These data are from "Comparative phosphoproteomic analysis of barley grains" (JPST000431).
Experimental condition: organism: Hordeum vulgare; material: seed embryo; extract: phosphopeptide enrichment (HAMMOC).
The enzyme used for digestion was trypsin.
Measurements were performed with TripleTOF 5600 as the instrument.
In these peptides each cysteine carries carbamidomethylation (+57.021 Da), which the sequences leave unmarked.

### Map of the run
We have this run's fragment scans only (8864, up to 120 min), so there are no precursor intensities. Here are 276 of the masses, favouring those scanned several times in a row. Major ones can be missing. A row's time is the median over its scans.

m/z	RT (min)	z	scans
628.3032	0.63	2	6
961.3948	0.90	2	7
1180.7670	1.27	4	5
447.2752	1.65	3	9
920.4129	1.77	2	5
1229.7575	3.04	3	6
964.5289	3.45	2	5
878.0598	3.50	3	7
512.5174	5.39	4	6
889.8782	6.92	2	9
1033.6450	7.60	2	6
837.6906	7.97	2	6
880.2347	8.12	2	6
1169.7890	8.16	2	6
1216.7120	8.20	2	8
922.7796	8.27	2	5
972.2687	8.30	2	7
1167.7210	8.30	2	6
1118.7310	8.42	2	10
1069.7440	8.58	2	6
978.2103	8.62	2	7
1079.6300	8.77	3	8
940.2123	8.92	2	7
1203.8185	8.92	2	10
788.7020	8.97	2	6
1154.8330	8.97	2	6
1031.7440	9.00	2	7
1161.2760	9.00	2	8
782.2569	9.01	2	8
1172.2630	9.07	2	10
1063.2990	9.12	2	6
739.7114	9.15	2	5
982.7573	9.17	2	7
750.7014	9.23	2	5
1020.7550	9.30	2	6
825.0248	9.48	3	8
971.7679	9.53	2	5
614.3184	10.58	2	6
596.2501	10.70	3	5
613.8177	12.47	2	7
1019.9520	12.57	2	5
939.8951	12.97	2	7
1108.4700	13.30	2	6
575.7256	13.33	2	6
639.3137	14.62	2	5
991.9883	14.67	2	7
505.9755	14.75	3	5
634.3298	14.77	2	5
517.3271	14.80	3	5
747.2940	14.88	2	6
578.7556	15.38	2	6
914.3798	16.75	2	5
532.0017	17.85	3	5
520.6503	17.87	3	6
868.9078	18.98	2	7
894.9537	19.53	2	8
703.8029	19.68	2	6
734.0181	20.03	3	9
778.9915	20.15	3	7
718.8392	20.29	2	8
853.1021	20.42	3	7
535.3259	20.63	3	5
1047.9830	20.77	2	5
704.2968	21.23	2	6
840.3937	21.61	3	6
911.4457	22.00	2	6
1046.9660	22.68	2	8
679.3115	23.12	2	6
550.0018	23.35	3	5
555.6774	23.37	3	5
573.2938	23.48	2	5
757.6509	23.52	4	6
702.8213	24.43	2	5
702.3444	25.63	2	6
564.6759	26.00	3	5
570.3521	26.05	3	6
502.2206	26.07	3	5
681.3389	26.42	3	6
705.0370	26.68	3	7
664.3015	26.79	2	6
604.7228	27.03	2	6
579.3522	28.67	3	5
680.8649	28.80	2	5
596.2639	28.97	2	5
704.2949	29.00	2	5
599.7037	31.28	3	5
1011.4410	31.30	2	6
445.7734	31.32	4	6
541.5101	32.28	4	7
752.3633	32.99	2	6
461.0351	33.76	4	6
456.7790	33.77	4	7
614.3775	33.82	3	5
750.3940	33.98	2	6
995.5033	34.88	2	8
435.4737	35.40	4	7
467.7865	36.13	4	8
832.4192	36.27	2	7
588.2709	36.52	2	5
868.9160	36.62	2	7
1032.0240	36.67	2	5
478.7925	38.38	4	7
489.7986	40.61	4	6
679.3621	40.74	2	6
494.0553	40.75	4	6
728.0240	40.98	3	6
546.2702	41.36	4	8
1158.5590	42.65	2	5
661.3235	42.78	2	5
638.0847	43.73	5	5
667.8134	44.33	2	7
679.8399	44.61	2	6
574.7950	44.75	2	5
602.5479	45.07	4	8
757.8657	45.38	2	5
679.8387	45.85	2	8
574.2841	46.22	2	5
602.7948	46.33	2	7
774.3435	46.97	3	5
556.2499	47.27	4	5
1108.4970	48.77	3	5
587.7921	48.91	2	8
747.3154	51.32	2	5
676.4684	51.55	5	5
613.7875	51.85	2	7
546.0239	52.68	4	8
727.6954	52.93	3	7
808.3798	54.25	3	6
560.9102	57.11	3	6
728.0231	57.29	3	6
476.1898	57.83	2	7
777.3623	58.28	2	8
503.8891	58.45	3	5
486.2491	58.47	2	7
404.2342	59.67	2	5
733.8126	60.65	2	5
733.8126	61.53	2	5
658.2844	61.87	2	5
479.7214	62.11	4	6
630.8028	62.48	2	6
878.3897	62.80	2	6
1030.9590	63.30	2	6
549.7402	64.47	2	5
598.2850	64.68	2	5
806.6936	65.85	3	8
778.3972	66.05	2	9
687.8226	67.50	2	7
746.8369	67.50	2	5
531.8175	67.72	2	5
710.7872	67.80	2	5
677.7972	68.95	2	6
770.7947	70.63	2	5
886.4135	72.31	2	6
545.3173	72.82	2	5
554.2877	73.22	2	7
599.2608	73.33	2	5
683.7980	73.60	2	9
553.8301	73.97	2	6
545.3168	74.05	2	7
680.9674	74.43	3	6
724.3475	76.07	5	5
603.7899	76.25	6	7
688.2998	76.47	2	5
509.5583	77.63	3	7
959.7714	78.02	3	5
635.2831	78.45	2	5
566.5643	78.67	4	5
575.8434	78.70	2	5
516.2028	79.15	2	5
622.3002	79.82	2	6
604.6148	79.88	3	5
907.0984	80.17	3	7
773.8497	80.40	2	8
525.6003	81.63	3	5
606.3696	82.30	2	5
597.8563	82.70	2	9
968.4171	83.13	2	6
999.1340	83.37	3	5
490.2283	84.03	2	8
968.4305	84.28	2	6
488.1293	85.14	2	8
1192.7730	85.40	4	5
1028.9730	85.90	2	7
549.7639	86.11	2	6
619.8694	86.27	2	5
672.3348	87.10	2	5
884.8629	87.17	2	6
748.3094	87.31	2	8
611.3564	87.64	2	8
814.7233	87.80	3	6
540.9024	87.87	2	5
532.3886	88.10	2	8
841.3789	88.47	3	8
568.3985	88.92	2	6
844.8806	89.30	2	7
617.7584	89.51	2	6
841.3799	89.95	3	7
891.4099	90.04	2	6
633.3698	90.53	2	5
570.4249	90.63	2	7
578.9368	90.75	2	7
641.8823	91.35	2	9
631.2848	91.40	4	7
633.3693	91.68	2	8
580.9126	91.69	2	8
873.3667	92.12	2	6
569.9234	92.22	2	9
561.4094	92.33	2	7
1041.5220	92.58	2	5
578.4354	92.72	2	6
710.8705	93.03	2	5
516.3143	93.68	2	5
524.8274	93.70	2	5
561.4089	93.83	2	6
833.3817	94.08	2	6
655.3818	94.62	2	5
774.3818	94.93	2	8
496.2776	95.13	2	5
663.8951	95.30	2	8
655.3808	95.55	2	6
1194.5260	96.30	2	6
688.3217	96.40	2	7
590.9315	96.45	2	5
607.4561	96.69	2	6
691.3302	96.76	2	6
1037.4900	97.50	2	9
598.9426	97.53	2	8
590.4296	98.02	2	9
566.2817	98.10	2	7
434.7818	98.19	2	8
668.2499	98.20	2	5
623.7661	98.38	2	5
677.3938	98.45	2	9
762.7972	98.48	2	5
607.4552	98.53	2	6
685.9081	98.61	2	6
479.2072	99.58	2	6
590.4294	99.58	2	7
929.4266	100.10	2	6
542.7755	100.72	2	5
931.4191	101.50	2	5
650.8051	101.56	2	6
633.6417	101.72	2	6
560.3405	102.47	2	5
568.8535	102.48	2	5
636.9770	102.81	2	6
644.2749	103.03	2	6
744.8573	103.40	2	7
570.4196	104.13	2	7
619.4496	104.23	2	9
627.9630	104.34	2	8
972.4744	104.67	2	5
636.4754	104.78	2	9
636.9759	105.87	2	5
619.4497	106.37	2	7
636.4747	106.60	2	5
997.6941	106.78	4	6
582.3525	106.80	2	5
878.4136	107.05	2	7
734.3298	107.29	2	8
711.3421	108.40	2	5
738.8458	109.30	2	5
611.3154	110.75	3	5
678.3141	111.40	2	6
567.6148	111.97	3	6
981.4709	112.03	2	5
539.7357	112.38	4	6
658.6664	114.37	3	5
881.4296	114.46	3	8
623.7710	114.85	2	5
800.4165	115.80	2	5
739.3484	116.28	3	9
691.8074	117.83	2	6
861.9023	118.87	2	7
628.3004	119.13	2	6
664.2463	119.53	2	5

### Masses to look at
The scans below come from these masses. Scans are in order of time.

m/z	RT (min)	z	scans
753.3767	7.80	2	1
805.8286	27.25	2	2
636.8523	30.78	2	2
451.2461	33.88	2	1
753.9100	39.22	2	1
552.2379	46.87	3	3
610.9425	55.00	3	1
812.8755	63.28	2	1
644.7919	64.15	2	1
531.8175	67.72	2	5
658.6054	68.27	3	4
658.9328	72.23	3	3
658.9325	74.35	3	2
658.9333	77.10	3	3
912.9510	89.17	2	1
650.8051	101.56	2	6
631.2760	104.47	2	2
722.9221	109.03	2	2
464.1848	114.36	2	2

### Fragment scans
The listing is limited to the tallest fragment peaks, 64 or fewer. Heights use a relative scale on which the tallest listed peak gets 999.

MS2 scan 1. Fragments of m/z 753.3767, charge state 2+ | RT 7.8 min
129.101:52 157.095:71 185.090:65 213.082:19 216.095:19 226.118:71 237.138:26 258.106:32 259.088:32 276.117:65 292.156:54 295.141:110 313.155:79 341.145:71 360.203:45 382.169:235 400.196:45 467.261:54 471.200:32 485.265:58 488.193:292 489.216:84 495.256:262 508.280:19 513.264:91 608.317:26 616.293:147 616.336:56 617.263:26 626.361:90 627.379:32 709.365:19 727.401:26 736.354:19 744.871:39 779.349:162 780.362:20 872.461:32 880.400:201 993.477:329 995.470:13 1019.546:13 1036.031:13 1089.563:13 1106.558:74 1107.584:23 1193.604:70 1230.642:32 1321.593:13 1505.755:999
Peptide: SPQSIITYKPDQE (very high)
Identified fragments: a2+ = 157.095 | b2+ = 185.090 | int(QS) = 216.095 | int(PQ) = 226.118 | y2-H2O+ = 258.106 | y2-NH3+ = 259.088 | y2+ = 276.117 | b3-H2O+ = 295.141 | b3+ = 313.155 | int(PDQ) = 341.145 | b4-H2O+ = 382.169 | y4+ = 488.193 | b5-H2O+ = 495.256 | b5+ = 513.264 | y5+ = 616.293 | b6+ = 626.361 | b7+ = 727.401 | p-NH3++ = 744.871 | y6+ = 779.349 | b8-H2O+ = 872.461 | y7+ = 880.400 | y8+ = 993.477 | y9-NH3+ = 1089.563 | y9+ = 1106.558 | y10+ = 1193.604 | b11+ = 1230.642

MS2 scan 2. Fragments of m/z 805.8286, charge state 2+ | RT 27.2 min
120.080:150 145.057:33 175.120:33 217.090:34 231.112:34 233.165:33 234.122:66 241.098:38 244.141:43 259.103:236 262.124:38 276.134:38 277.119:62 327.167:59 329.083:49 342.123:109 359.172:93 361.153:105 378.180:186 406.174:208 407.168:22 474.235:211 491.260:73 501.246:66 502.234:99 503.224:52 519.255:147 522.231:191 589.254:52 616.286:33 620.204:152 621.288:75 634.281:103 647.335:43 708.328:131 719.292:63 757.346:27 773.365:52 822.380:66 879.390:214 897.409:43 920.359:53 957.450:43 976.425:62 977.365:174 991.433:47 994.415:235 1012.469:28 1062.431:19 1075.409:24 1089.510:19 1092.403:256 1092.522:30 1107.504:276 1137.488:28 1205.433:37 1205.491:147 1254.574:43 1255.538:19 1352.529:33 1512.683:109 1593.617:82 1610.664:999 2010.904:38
Peptide: SGNFLDGNSVYDS[Phospho]R (very high)
Identified fragments: imm(F) = 120.080 | y1+ = 175.120 | a3+ = 231.112 | y2-H3PO4+ = 244.141 | b3+ = 259.103 | y2+ = 342.123 | y3-H3PO4+ = 359.172 | a4+ = 378.180 | b4+ = 406.174 | a5+ = 491.260 | b5-H2O+ = 501.246 | b5-NH3+ = 502.234 | b5+ = 519.255 | y4-H3PO4+ = 522.231 | y4+ = 620.204 | y5-H3PO4+ = 621.288 | b6+ = 634.281 | y6-H3PO4+ = 708.328 | y7-H3PO4+ = 822.380 | y8-H3PO4+ = 879.390 | y7+ = 920.359 | y8+ = 977.365 | b10+ = 991.433 | y9-H3PO4+ = 994.415 | y9+ = 1092.403 | y10-H3PO4+ = 1107.504 | b11-NH3+ = 1137.488 | y10+ = 1205.491 | y11-H3PO4+ = 1254.574 | y11+ = 1352.529

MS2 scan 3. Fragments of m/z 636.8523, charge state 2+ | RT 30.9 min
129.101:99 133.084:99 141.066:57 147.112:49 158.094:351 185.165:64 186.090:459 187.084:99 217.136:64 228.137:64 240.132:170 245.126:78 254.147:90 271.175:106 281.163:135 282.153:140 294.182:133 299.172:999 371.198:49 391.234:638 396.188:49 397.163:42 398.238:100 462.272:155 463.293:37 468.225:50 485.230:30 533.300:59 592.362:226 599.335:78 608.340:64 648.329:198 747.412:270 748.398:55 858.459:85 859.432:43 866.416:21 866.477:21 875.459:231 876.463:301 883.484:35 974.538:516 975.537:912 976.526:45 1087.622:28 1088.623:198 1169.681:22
Peptide: NAIVQVDAAPFK (very high)
Identified fragments: y1-H2O+ = 129.101 | y1+ = 147.112 | a2+ = 158.094 | b2+ = 186.090 | a3+ = 271.175 | b3-H2O+ = 281.163 | y2+ = 294.182 | b3+ = 299.172 | y3+ = 391.234 | b4+ = 398.238 | y4+ = 462.272 | y5+ = 533.300 | b6-NH3+ = 608.340 | y6+ = 648.329 | y7+ = 747.412 | y8+ = 875.459 | y9+ = 974.538 | y10+ = 1087.622

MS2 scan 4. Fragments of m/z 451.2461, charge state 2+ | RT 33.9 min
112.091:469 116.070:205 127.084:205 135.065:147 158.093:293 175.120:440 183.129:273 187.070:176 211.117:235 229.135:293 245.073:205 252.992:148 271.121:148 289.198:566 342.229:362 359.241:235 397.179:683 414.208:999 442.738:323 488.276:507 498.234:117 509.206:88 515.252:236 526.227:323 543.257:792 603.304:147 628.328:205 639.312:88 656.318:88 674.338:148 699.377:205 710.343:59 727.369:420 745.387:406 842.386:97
Peptide: RAADEIAR (very high)
Identified fragments: y1-NH3+ = 158.093 | y1+ = 175.120 | int(AD) = 187.070 | b2-NH3+ = 211.117 | y3+ = 359.241 | b4-NH3+ = 397.179 | b4+ = 414.208 | p-NH3++ = 442.738 | y4+ = 488.276 | a5+ = 515.252 | b5-NH3+ = 526.227 | b5+ = 543.257 | y5+ = 603.304 | b6-NH3+ = 639.312 | y6+ = 674.338 | a7+ = 699.377 | b7-NH3+ = 710.343 | b7+ = 727.369 | y7+ = 745.387

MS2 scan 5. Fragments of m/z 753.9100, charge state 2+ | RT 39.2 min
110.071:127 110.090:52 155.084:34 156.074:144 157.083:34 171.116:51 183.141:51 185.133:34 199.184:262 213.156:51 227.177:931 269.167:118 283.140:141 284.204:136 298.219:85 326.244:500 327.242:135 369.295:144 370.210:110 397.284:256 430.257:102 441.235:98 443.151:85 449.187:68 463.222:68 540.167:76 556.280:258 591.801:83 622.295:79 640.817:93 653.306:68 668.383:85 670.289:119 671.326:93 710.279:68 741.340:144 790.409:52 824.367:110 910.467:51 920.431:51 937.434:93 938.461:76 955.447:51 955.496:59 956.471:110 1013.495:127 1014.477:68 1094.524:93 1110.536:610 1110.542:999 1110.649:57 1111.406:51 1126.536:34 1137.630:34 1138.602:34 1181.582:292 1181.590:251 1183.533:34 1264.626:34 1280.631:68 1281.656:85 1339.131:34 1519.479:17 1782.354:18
Peptide: LLVAPGQCNLATIH (very high)
Identified fragments: imm(H) = 110.071 | int(PG) = 155.084 | y1+ = 156.074 | int(VA) = 171.116 | a2+ = 199.184 | b2+ = 227.177 | y2+ = 269.167 | int(PGQ) = 283.140 | b3+ = 326.244 | y3+ = 370.210 | b4+ = 397.284 | y12++ = 640.817 | y6+ = 668.383 | y8-H2O+ = 938.461 | y8+ = 956.471 | y9+ = 1013.495 | y10+ = 1110.536 | b11+ = 1137.630 | y11+ = 1181.582 | y12+ = 1280.631

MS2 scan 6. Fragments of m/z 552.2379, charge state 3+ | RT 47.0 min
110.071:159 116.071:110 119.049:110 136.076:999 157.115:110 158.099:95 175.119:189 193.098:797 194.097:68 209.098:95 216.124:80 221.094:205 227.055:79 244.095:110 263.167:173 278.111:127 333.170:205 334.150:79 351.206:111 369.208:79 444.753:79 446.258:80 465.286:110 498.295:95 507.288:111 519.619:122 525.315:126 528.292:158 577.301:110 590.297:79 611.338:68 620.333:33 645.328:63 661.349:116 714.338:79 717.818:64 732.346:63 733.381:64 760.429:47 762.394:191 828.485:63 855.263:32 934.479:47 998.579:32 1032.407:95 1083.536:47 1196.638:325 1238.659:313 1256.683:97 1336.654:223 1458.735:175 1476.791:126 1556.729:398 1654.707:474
Peptide: GYGGS[Phospho]PAHRS[Phospho]PPRR (high)
Identified fragments: imm(H) = 110.071 | imm(Y) = 136.076 | y1+ = 175.119 | a2+ = 193.098 | b2+ = 221.094 | y4++ = 263.167 | b3+ = 278.111 | y4+ = 525.315 | y9-H3PO4++ = 528.292 | y9++ = 577.301 | y12++ = 717.818 | b10-H3PO4+ = 1032.407 | y12-H3PO4+ = 1336.654 | p+ = 1654.707

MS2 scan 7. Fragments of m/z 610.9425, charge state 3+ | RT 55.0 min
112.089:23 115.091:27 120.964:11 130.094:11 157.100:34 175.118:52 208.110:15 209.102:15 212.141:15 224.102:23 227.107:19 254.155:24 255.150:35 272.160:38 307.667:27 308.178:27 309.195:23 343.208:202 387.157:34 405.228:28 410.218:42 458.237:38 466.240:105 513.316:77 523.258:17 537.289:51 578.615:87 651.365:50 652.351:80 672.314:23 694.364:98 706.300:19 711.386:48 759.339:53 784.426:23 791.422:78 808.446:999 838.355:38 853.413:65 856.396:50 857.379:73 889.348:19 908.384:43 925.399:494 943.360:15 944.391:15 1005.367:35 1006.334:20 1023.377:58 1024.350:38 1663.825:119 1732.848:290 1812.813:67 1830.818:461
Peptide: S[Phospho]PSREPSSDPPRDAPR (high); or SPS[Phospho]REPSSDPPRDAPR (very low)
Identified fragments, assuming the first: y1+ = 175.118 | y2-NH3+ = 255.150 | y5++ = 307.667 | y3+ = 343.208 | b4-H3PO4+ = 410.218 | y4+ = 458.237 | int(DPPR) = 466.240 | y6-NH3+ = 694.364 | y6+ = 711.386 | y7-NH3+ = 791.422 | y7+ = 808.446 | b9-H3PO4+ = 925.399 | b9-H2O+ = 1005.367 | b9-NH3+ = 1006.334 | b9+ = 1023.377 | y15+ = 1663.825 | p+ = 1830.818

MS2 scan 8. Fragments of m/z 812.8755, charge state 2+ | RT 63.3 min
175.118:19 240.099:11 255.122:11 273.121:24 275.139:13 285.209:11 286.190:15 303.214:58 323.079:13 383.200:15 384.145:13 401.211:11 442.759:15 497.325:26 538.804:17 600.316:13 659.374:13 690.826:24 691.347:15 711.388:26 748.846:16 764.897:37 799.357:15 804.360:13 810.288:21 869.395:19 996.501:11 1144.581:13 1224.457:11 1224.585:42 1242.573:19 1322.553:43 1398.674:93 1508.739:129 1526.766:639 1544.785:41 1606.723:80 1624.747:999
Peptide: [Acetyl]-ASGQQERS[Phospho]QLDRK (high)
Identified fragments: b3-H2O+ = 240.099 | y2-NH3+ = 286.190 | y2+ = 303.214 | y3-NH3+ = 401.211 | y7-H3PO4++ = 442.759 | y5+ = 659.374 | b12-H3PO4++ = 690.826 | b7+ = 799.357 | p-NH3++ = 804.360 | b11+ = 1322.553 | p+ = 1624.747

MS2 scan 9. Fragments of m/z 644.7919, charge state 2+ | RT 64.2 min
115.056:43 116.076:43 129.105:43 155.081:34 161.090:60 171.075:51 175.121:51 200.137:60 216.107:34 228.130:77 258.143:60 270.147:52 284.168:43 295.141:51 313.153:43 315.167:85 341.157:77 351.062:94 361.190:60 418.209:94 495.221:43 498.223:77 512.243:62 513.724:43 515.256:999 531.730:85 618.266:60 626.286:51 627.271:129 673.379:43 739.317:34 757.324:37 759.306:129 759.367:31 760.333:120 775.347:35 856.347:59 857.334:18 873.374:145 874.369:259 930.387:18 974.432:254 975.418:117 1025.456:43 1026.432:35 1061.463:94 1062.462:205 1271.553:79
Peptide: GGLSTNDEPGGER (very high)
Identified fragments: int(PG) = 155.081 | y1+ = 175.121 | a3+ = 200.137 | b3+ = 228.130 | b4+ = 315.167 | y3+ = 361.190 | y4+ = 418.209 | y5-NH3+ = 498.223 | b6-H2O+ = 512.243 | y5+ = 515.256 | y6-H2O+ = 626.286 | b7-H2O+ = 627.271 | y8-NH3+ = 856.347 | y8+ = 873.374 | y9+ = 974.432 | y10+ = 1061.463

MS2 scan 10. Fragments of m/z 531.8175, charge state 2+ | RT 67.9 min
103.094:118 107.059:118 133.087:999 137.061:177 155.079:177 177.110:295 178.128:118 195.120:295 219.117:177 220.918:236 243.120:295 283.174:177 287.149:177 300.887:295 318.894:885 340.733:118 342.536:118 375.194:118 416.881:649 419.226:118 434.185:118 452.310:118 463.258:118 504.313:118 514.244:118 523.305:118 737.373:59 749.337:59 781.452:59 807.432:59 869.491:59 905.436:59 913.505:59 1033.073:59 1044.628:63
Peptide: no peptide assigned

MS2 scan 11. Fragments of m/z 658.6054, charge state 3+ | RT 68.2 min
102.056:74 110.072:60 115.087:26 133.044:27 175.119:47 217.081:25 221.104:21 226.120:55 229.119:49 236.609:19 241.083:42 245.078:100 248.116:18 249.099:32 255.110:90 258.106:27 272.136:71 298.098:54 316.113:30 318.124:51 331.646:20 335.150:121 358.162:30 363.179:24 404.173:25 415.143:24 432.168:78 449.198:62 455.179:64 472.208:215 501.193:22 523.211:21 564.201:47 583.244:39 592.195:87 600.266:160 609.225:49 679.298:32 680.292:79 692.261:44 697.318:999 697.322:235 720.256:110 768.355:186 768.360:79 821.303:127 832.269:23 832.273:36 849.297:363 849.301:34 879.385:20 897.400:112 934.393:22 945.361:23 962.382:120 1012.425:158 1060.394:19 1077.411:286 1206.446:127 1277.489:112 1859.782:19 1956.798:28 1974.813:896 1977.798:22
Peptide: DRCCQELDEAPQHCR (very high)
Identified fragments: imm(E) = 102.056 | imm(H) = 110.072 | imm(C(cam)) = 133.044 | y1+ = 175.119 | int(DE-CO) = 217.081 | int(PQ) = 226.120 | int(LD) = 229.119 | y3++ = 236.609 | int(DE) = 245.078 | b2-NH3+ = 255.110 | b2+ = 272.136 | int(HC) = 298.098 | int(DEA) = 316.113 | y2-NH3+ = 318.124 | y2+ = 335.150 | int(ELD) = 358.162 | int(PQH) = 363.179 | a3+ = 404.173 | b3-NH3+ = 415.143 | b3+ = 432.168 | y7++ = 449.198 | y3-NH3+ = 455.179 | y3+ = 472.208 | int(PQHC) = 523.211 | a4+ = 564.201 | y4-NH3+ = 583.244 | b4+ = 592.195 | y4+ = 600.266 | y5-NH3+ = 680.292 | a5+ = 692.261 | y5+ = 697.318 | b5+ = 720.256 | y6+ = 768.355 | a6+ = 821.303 | b6-NH3+ = 832.269 | b6+ = 849.297 | y7-H2O+ = 879.385 | y7+ = 897.400 | a7+ = 934.393 | b7-NH3+ = 945.361 | b7+ = 962.382 | y8+ = 1012.425 | b8-NH3+ = 1060.394 | b8+ = 1077.411 | b9+ = 1206.446 | b10+ = 1277.489

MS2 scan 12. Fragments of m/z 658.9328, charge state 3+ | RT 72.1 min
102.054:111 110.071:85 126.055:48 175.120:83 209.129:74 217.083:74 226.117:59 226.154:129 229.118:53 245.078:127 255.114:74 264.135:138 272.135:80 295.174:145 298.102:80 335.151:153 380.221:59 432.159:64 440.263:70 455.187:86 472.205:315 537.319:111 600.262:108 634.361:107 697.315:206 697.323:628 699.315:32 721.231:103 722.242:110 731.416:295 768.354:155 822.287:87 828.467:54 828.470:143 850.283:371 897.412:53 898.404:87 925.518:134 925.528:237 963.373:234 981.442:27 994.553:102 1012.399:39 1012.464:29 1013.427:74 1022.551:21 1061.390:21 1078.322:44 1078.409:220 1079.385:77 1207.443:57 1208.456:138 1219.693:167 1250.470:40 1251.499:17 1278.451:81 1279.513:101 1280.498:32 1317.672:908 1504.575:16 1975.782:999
Compared with scan 11, the neutral mass is about 0.98 Da heavier. The peaks in common include that scan's b3+, y1+, y2+, y3+, y4+, y5+, y6+ and y7+. Shifted by that mass: scan 11's b5+ to 721.231, b6+ to 850.283, b7+ to 963.373, b8+ to 1078.409, b9+ to 1207.443.
Peptide: DRCCQ[Deamidated]ELDEAPQHCR (very high)
Identified fragments: imm(E) = 102.054 | imm(H) = 110.071 | y1+ = 175.120 | b2+ = 272.135 | y2+ = 335.151 | b3+ = 432.159 | y3-NH3+ = 455.187 | y3+ = 472.205 | y4+ = 600.262 | y5+ = 697.323 | b5+ = 721.231 | y6+ = 768.354 | a6+ = 822.287 | b6+ = 850.283 | y7+ = 897.412 | b7+ = 963.373 | b8+ = 1078.409 | b9+ = 1207.443 | b10+ = 1278.451

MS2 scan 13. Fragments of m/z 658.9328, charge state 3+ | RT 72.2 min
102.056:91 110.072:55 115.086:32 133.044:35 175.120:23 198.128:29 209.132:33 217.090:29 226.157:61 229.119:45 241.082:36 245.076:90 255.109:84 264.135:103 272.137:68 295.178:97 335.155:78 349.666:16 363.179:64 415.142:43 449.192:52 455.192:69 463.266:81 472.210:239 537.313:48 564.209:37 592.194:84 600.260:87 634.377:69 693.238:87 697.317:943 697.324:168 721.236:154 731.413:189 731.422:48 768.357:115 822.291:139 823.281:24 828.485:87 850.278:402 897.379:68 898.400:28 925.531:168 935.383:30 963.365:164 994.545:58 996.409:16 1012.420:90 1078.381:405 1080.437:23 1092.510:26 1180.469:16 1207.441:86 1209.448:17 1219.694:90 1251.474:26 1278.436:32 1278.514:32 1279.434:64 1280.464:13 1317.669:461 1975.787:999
Same precursor as scan 12 and at about the same time. The peaks in common include scan 12's b7+, b9+, y1+, y2+, y3+, y4+, y5+ and y6+.
Peptide: DRCCQ[Deamidated]ELDEAPQHCR (very high)
Identified fragments: imm(E) = 102.056 | imm(H) = 110.072 | imm(C(cam)) = 133.044 | y1+ = 175.120 | int(LD) = 229.119 | int(DE) = 245.076 | b2-NH3+ = 255.109 | b2+ = 272.137 | y2+ = 335.155 | int(PQH) = 363.179 | b3-NH3+ = 415.142 | y3+ = 472.210 | b4+ = 592.194 | y4+ = 600.260 | a5+ = 693.238 | y5+ = 697.317 | b5+ = 721.236 | y6+ = 768.357 | a6+ = 822.291 | b6+ = 850.278 | b7+ = 963.365 | y8+ = 1012.420 | b8+ = 1078.381 | b9+ = 1207.441

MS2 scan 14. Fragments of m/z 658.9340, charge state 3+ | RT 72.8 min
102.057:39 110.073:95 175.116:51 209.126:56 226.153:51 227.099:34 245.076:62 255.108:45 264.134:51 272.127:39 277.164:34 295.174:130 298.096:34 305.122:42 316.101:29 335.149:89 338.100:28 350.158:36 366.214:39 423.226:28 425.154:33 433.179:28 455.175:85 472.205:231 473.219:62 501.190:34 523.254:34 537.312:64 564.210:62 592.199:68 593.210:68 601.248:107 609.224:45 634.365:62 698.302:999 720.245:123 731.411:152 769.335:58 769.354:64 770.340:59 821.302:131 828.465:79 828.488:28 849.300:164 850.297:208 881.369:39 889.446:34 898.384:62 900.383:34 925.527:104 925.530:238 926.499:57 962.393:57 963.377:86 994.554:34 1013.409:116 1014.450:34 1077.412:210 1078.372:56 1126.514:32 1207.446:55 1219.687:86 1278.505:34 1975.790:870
The same precursor as scan 12. A modification may sit on another residue here, which would move the fragments between the two sites. The peaks in common include that scan's y1+, y2+ and y3+.
Peptide: DRCCQELDEAPQ[Deamidated]HCR (very high)
Identified fragments: imm(H) = 110.073 | y1+ = 175.116 | int(DE) = 245.076 | b2-NH3+ = 255.108 | int(HC) = 298.096 | y2+ = 335.149 | b6++ = 425.154 | y3-NH3+ = 455.175 | y3+ = 472.205 | b4+ = 592.199 | y4+ = 601.248 | y5+ = 698.302 | b5+ = 720.245 | y6+ = 769.335 | y6+ isotope = 770.340 | a6+ = 821.302 | b6+ = 849.300 | y7-NH3+ = 881.369 | y7+ = 898.384 | b7+ = 962.393 | y8+ = 1013.409 | b8+ = 1077.412 | y9+ = 1126.514

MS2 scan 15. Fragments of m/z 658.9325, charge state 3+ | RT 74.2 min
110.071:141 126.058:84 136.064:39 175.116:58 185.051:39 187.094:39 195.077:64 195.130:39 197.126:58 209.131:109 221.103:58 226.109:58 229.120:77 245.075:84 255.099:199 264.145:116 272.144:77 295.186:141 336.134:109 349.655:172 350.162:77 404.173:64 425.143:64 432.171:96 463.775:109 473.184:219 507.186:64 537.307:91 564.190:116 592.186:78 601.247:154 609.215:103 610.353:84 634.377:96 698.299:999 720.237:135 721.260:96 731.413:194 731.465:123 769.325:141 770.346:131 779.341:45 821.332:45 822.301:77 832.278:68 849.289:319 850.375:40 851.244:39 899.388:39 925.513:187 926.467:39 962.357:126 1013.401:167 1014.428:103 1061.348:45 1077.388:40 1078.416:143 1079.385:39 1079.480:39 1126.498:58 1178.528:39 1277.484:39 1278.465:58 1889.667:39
The same precursor as scan 14. Recurring here: scan 14's b6++, b8+, y1+, y4+, y5+, y6+, y8+ and y9+.
Peptide: DRCCQELDEAPQ[Deamidated]HCR (moderate); or DRCCQELDEAPQHCR[Deamidated] (very low)
Identified fragments, assuming the first: imm(H) = 110.071 | y1+ = 175.116 | y5++ = 349.655 | a3+ = 404.173 | b6++ = 425.143 | b3+ = 432.171 | b7-NH3++ = 473.184 | b4+ = 592.186 | y4+ = 601.247 | y5+ = 698.299 | b5+ = 720.237 | y6+ = 769.325 | b6-NH3+ = 832.278 | b6+ = 849.289 | b7+ = 962.357 | y8+ = 1013.401 | b8+ = 1077.388 | y9+ = 1126.498 | b10+ = 1277.484

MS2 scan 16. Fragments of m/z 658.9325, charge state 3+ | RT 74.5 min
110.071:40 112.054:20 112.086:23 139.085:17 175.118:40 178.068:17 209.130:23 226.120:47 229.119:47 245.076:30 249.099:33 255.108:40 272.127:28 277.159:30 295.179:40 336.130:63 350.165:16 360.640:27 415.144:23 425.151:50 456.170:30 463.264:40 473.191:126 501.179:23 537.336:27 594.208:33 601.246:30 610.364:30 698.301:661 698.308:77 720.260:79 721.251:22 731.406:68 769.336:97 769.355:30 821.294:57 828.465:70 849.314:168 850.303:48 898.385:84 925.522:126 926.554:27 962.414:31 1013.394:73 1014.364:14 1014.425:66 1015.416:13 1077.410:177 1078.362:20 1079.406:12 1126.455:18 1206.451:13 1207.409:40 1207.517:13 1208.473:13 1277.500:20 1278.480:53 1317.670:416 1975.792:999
The same precursor as scan 14, but 2 min later. A modification may sit on another residue here, which would move the fragments between the two sites. Shared peaks include that scan's b6+, b6++, b8+, y4+, y5+, y6+, y7+ and y8+.
Peptide: DRCCQELDEAPQHCR[Deamidated] (low); or DRCCQELDEAPQ[Deamidated]HCR (very low)
Identified fragments, assuming the first: imm(H) = 110.071 | imm(R-NH3) = 112.086 | b2-NH3+ = 255.108 | y2+ = 336.130 | b3-NH3+ = 415.144 | b6++ = 425.151 | y3-NH3+ = 456.170 | y3+ = 473.191 | y4+ = 601.246 | y5+ = 698.301 | b5+ = 720.260 | y6+ = 769.336 | a6+ = 821.294 | b6+ = 849.314 | y7+ = 898.385 | y8+ = 1013.394 | b8+ = 1077.410 | b9+ = 1206.451 | b10+ = 1277.500

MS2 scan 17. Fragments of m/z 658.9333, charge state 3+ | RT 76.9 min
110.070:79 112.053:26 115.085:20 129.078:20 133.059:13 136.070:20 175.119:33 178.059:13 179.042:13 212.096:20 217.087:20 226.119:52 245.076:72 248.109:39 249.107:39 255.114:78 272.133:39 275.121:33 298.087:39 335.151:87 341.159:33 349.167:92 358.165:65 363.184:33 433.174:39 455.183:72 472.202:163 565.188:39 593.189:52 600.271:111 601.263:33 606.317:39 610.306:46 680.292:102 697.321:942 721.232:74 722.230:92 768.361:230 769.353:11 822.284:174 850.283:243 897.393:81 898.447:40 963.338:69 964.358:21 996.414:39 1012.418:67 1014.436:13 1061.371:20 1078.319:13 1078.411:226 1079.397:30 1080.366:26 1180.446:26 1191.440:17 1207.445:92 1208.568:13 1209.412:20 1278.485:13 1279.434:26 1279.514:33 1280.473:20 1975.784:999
Same precursor as scan 12, but 5 min later. Shared peaks include that scan's b9+, y1+, y2+, y3+, y4+, y5+, y6+ and y7+.
Peptide: DRCCQ[Deamidated]ELDEAPQHCR (high)
Identified fragments: imm(H) = 110.070 | y1+ = 175.119 | int(PQ) = 226.119 | int(DE) = 245.076 | b2+ = 272.133 | y2+ = 335.151 | y5++ = 349.167 | y3-NH3+ = 455.183 | y3+ = 472.202 | y4+ = 600.271 | y5-NH3+ = 680.292 | y5+ = 697.321 | b5+ = 721.232 | y6+ = 768.361 | a6+ = 822.284 | b6+ = 850.283 | y7+ = 897.393 | y8+ = 1012.418 | b8-NH3+ = 1061.371 | b8+ = 1078.411 | b9+ = 1207.445 | b10+ = 1278.485

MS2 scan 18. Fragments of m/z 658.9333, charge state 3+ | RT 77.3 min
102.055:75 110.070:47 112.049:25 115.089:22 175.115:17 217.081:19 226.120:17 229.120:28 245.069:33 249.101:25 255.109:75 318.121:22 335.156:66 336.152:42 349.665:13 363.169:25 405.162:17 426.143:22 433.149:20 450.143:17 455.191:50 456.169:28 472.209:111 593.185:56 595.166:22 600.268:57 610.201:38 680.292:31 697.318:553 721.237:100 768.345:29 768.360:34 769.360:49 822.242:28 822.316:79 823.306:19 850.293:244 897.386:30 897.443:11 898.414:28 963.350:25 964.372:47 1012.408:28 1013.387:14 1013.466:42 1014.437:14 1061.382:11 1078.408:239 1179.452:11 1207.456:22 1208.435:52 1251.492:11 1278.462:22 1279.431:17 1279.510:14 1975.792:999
Same precursor as scan 17 and at about the same time. Shared peaks include scan 17's b10+, y2+, y3+, y4+, y5+, y6+, y7+ and y8+.
Peptide: DRCCQ[Deamidated]ELDEAPQHCR (moderate)
Identified fragments: imm(E) = 102.055 | imm(H) = 110.070 | int(PQ) = 226.120 | int(LD) = 229.120 | b2-NH3+ = 255.109 | y2-NH3+ = 318.121 | y2+ = 335.156 | y3+ = 472.209 | y4+ = 600.268 | y5-NH3+ = 680.292 | y5+ = 697.318 | b5+ = 721.237 | y6+ = 768.360 | b6+ = 850.293 | y7+ = 897.386 | b7+ = 963.350 | y8+ = 1012.408 | b8-NH3+ = 1061.382 | b8+ = 1078.408 | b9+ = 1207.456 | b10+ = 1278.462

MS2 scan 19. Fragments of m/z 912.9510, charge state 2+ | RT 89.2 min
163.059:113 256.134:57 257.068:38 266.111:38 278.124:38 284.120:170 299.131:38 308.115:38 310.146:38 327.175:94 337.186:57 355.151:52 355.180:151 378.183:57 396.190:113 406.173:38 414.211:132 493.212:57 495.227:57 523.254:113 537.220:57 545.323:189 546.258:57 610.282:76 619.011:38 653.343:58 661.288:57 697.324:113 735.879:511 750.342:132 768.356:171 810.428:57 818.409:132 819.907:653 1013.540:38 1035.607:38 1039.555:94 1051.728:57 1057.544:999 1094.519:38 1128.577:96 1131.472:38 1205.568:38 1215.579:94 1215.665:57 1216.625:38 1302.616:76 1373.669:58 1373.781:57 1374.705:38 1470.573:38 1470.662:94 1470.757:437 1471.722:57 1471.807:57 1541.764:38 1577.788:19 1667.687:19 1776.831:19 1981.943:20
Peptide: DAPAPASSAPAAGSEPTVTK (very high)
Identified fragments: a3+ = 256.134 | b3-H2O+ = 266.111 | b3+ = 284.120 | int(APAP) = 337.186 | b6+ = 523.254 | y5+ = 545.323 | b7+ = 610.282 | b8+ = 697.324 | y16++ = 735.879 | b9-H2O+ = 750.342 | b9+ = 768.356 | y8+ = 818.409 | y18++ = 819.907 | y11-H2O+ = 1039.555 | y11+ = 1057.544 | y12+ = 1128.577 | y14+ = 1302.616 | y15+ = 1373.669 | y16+ = 1470.757 | y17+ = 1541.764

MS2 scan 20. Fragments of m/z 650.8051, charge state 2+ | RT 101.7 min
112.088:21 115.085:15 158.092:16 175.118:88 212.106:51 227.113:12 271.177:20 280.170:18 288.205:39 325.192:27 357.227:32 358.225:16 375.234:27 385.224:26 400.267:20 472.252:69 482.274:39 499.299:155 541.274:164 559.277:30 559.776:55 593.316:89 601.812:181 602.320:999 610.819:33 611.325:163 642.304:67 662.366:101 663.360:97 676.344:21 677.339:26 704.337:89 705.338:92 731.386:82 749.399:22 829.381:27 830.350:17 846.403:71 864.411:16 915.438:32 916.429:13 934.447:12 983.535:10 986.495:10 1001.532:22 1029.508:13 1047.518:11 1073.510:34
Peptide: ISRDS[Phospho]YPNLR (very high)
Identified fragments: imm(R-NH3) = 112.088 | y1-NH3+ = 158.092 | y1+ = 175.118 | y2-NH3+ = 271.177 | y2+ = 288.205 | b3+ = 357.227 | y3-NH3+ = 385.224 | b4+ = 472.252 | y4-NH3+ = 482.274 | y4+ = 499.299 | b5-H3PO4+ = 541.274 | p-H3PO4++ = 601.812 | p-NH3++ = 642.304 | y5+ = 662.366 | b6-H3PO4+ = 704.337 | y6-H3PO4+ = 731.386 | y7-H3PO4+ = 846.403 | b8-H3PO4+ = 915.438

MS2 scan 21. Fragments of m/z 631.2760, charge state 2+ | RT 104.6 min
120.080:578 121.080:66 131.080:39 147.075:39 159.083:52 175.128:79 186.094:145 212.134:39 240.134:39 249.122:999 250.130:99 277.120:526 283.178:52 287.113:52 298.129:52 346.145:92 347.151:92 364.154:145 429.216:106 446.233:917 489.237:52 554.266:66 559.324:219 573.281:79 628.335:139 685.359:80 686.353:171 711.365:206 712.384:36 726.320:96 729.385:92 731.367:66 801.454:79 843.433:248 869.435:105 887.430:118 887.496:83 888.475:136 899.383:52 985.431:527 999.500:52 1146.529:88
Peptide: FESATS[Phospho]LPSSR (very high)
Identified fragments: imm(F) = 120.080 | a2+ = 249.122 | b2+ = 277.120 | b3-H2O+ = 346.145 | b3+ = 364.154 | y4-NH3+ = 429.216 | y4+ = 446.233 | y5+ = 559.324 | y6-H3PO4+ = 628.335 | y6+ = 726.320 | y7-H3PO4+ = 729.385 | y9+ = 985.431

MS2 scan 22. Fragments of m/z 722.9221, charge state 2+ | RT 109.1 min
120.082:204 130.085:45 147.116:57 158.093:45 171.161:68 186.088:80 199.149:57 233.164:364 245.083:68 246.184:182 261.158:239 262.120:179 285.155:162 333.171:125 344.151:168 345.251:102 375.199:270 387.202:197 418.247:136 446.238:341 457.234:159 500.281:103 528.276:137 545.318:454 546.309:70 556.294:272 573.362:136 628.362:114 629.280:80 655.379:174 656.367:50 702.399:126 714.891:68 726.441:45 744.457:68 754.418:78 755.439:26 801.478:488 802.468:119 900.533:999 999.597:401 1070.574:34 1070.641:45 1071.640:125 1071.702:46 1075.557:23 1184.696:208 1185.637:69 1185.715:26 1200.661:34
Peptide: no peptide assigned

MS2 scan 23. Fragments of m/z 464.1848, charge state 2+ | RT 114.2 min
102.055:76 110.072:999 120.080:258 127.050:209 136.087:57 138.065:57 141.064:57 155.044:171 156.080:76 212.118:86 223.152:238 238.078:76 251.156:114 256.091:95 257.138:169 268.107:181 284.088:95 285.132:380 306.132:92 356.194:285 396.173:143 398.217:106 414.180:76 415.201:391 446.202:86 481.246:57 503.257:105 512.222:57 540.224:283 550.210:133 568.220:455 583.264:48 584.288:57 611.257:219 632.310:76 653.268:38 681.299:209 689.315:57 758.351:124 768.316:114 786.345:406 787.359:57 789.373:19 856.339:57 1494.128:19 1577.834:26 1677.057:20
Peptide: AS[Phospho]GEFHIS (low); or AS[Phospho]GEFHLS (low)
Identified fragments, assuming the first: imm(E) = 102.055 | imm(H) = 110.072 | imm(F) = 120.080 | b2-H3PO4+ = 141.064 | b6-H3PO4++ = 306.132 | y3+ = 356.194 | int(FHI) = 398.217 | int(EFH) = 414.180 | p-H3PO4++ = 415.201 | y4+ = 503.257 | b6-H3PO4+ = 611.257 | y5+ = 632.310 | y6+ = 689.315 | y7-H3PO4+ = 758.351 | y7+ = 856.339

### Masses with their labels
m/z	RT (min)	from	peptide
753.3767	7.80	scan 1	SPQSIITYKPDQE
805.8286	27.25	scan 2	SGNFLDGNSVYDS[Phospho]R
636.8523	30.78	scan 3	NAIVQVDAAPFK
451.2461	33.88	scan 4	RAADEIAR
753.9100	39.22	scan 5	LLVAPGQCNLATIH
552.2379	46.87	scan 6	GYGGS[Phospho]PAHRS[Phospho]PPRR
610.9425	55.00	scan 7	S[Phospho]PSREPSSDPPRDAPR (site uncertain)
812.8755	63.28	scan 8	[Acetyl]-ASGQQERS[Phospho]QLDRK
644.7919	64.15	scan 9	GGLSTNDEPGGER
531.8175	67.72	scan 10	no label
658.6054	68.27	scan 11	DRCCQELDEAPQHCR
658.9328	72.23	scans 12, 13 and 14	DRCCQ[Deamidated]ELDEAPQHCR
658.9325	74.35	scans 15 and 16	DRCCQELDEAPQ[Deamidated]HCR (site uncertain)
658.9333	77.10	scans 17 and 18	DRCCQ[Deamidated]ELDEAPQHCR
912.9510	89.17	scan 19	DAPAPASSAPAAGSEPTVTK
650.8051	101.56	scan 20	ISRDS[Phospho]YPNLR
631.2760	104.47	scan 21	FESATS[Phospho]LPSSR
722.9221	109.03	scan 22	no label
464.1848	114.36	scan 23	AS[Phospho]GEFHIS (I or L uncertain)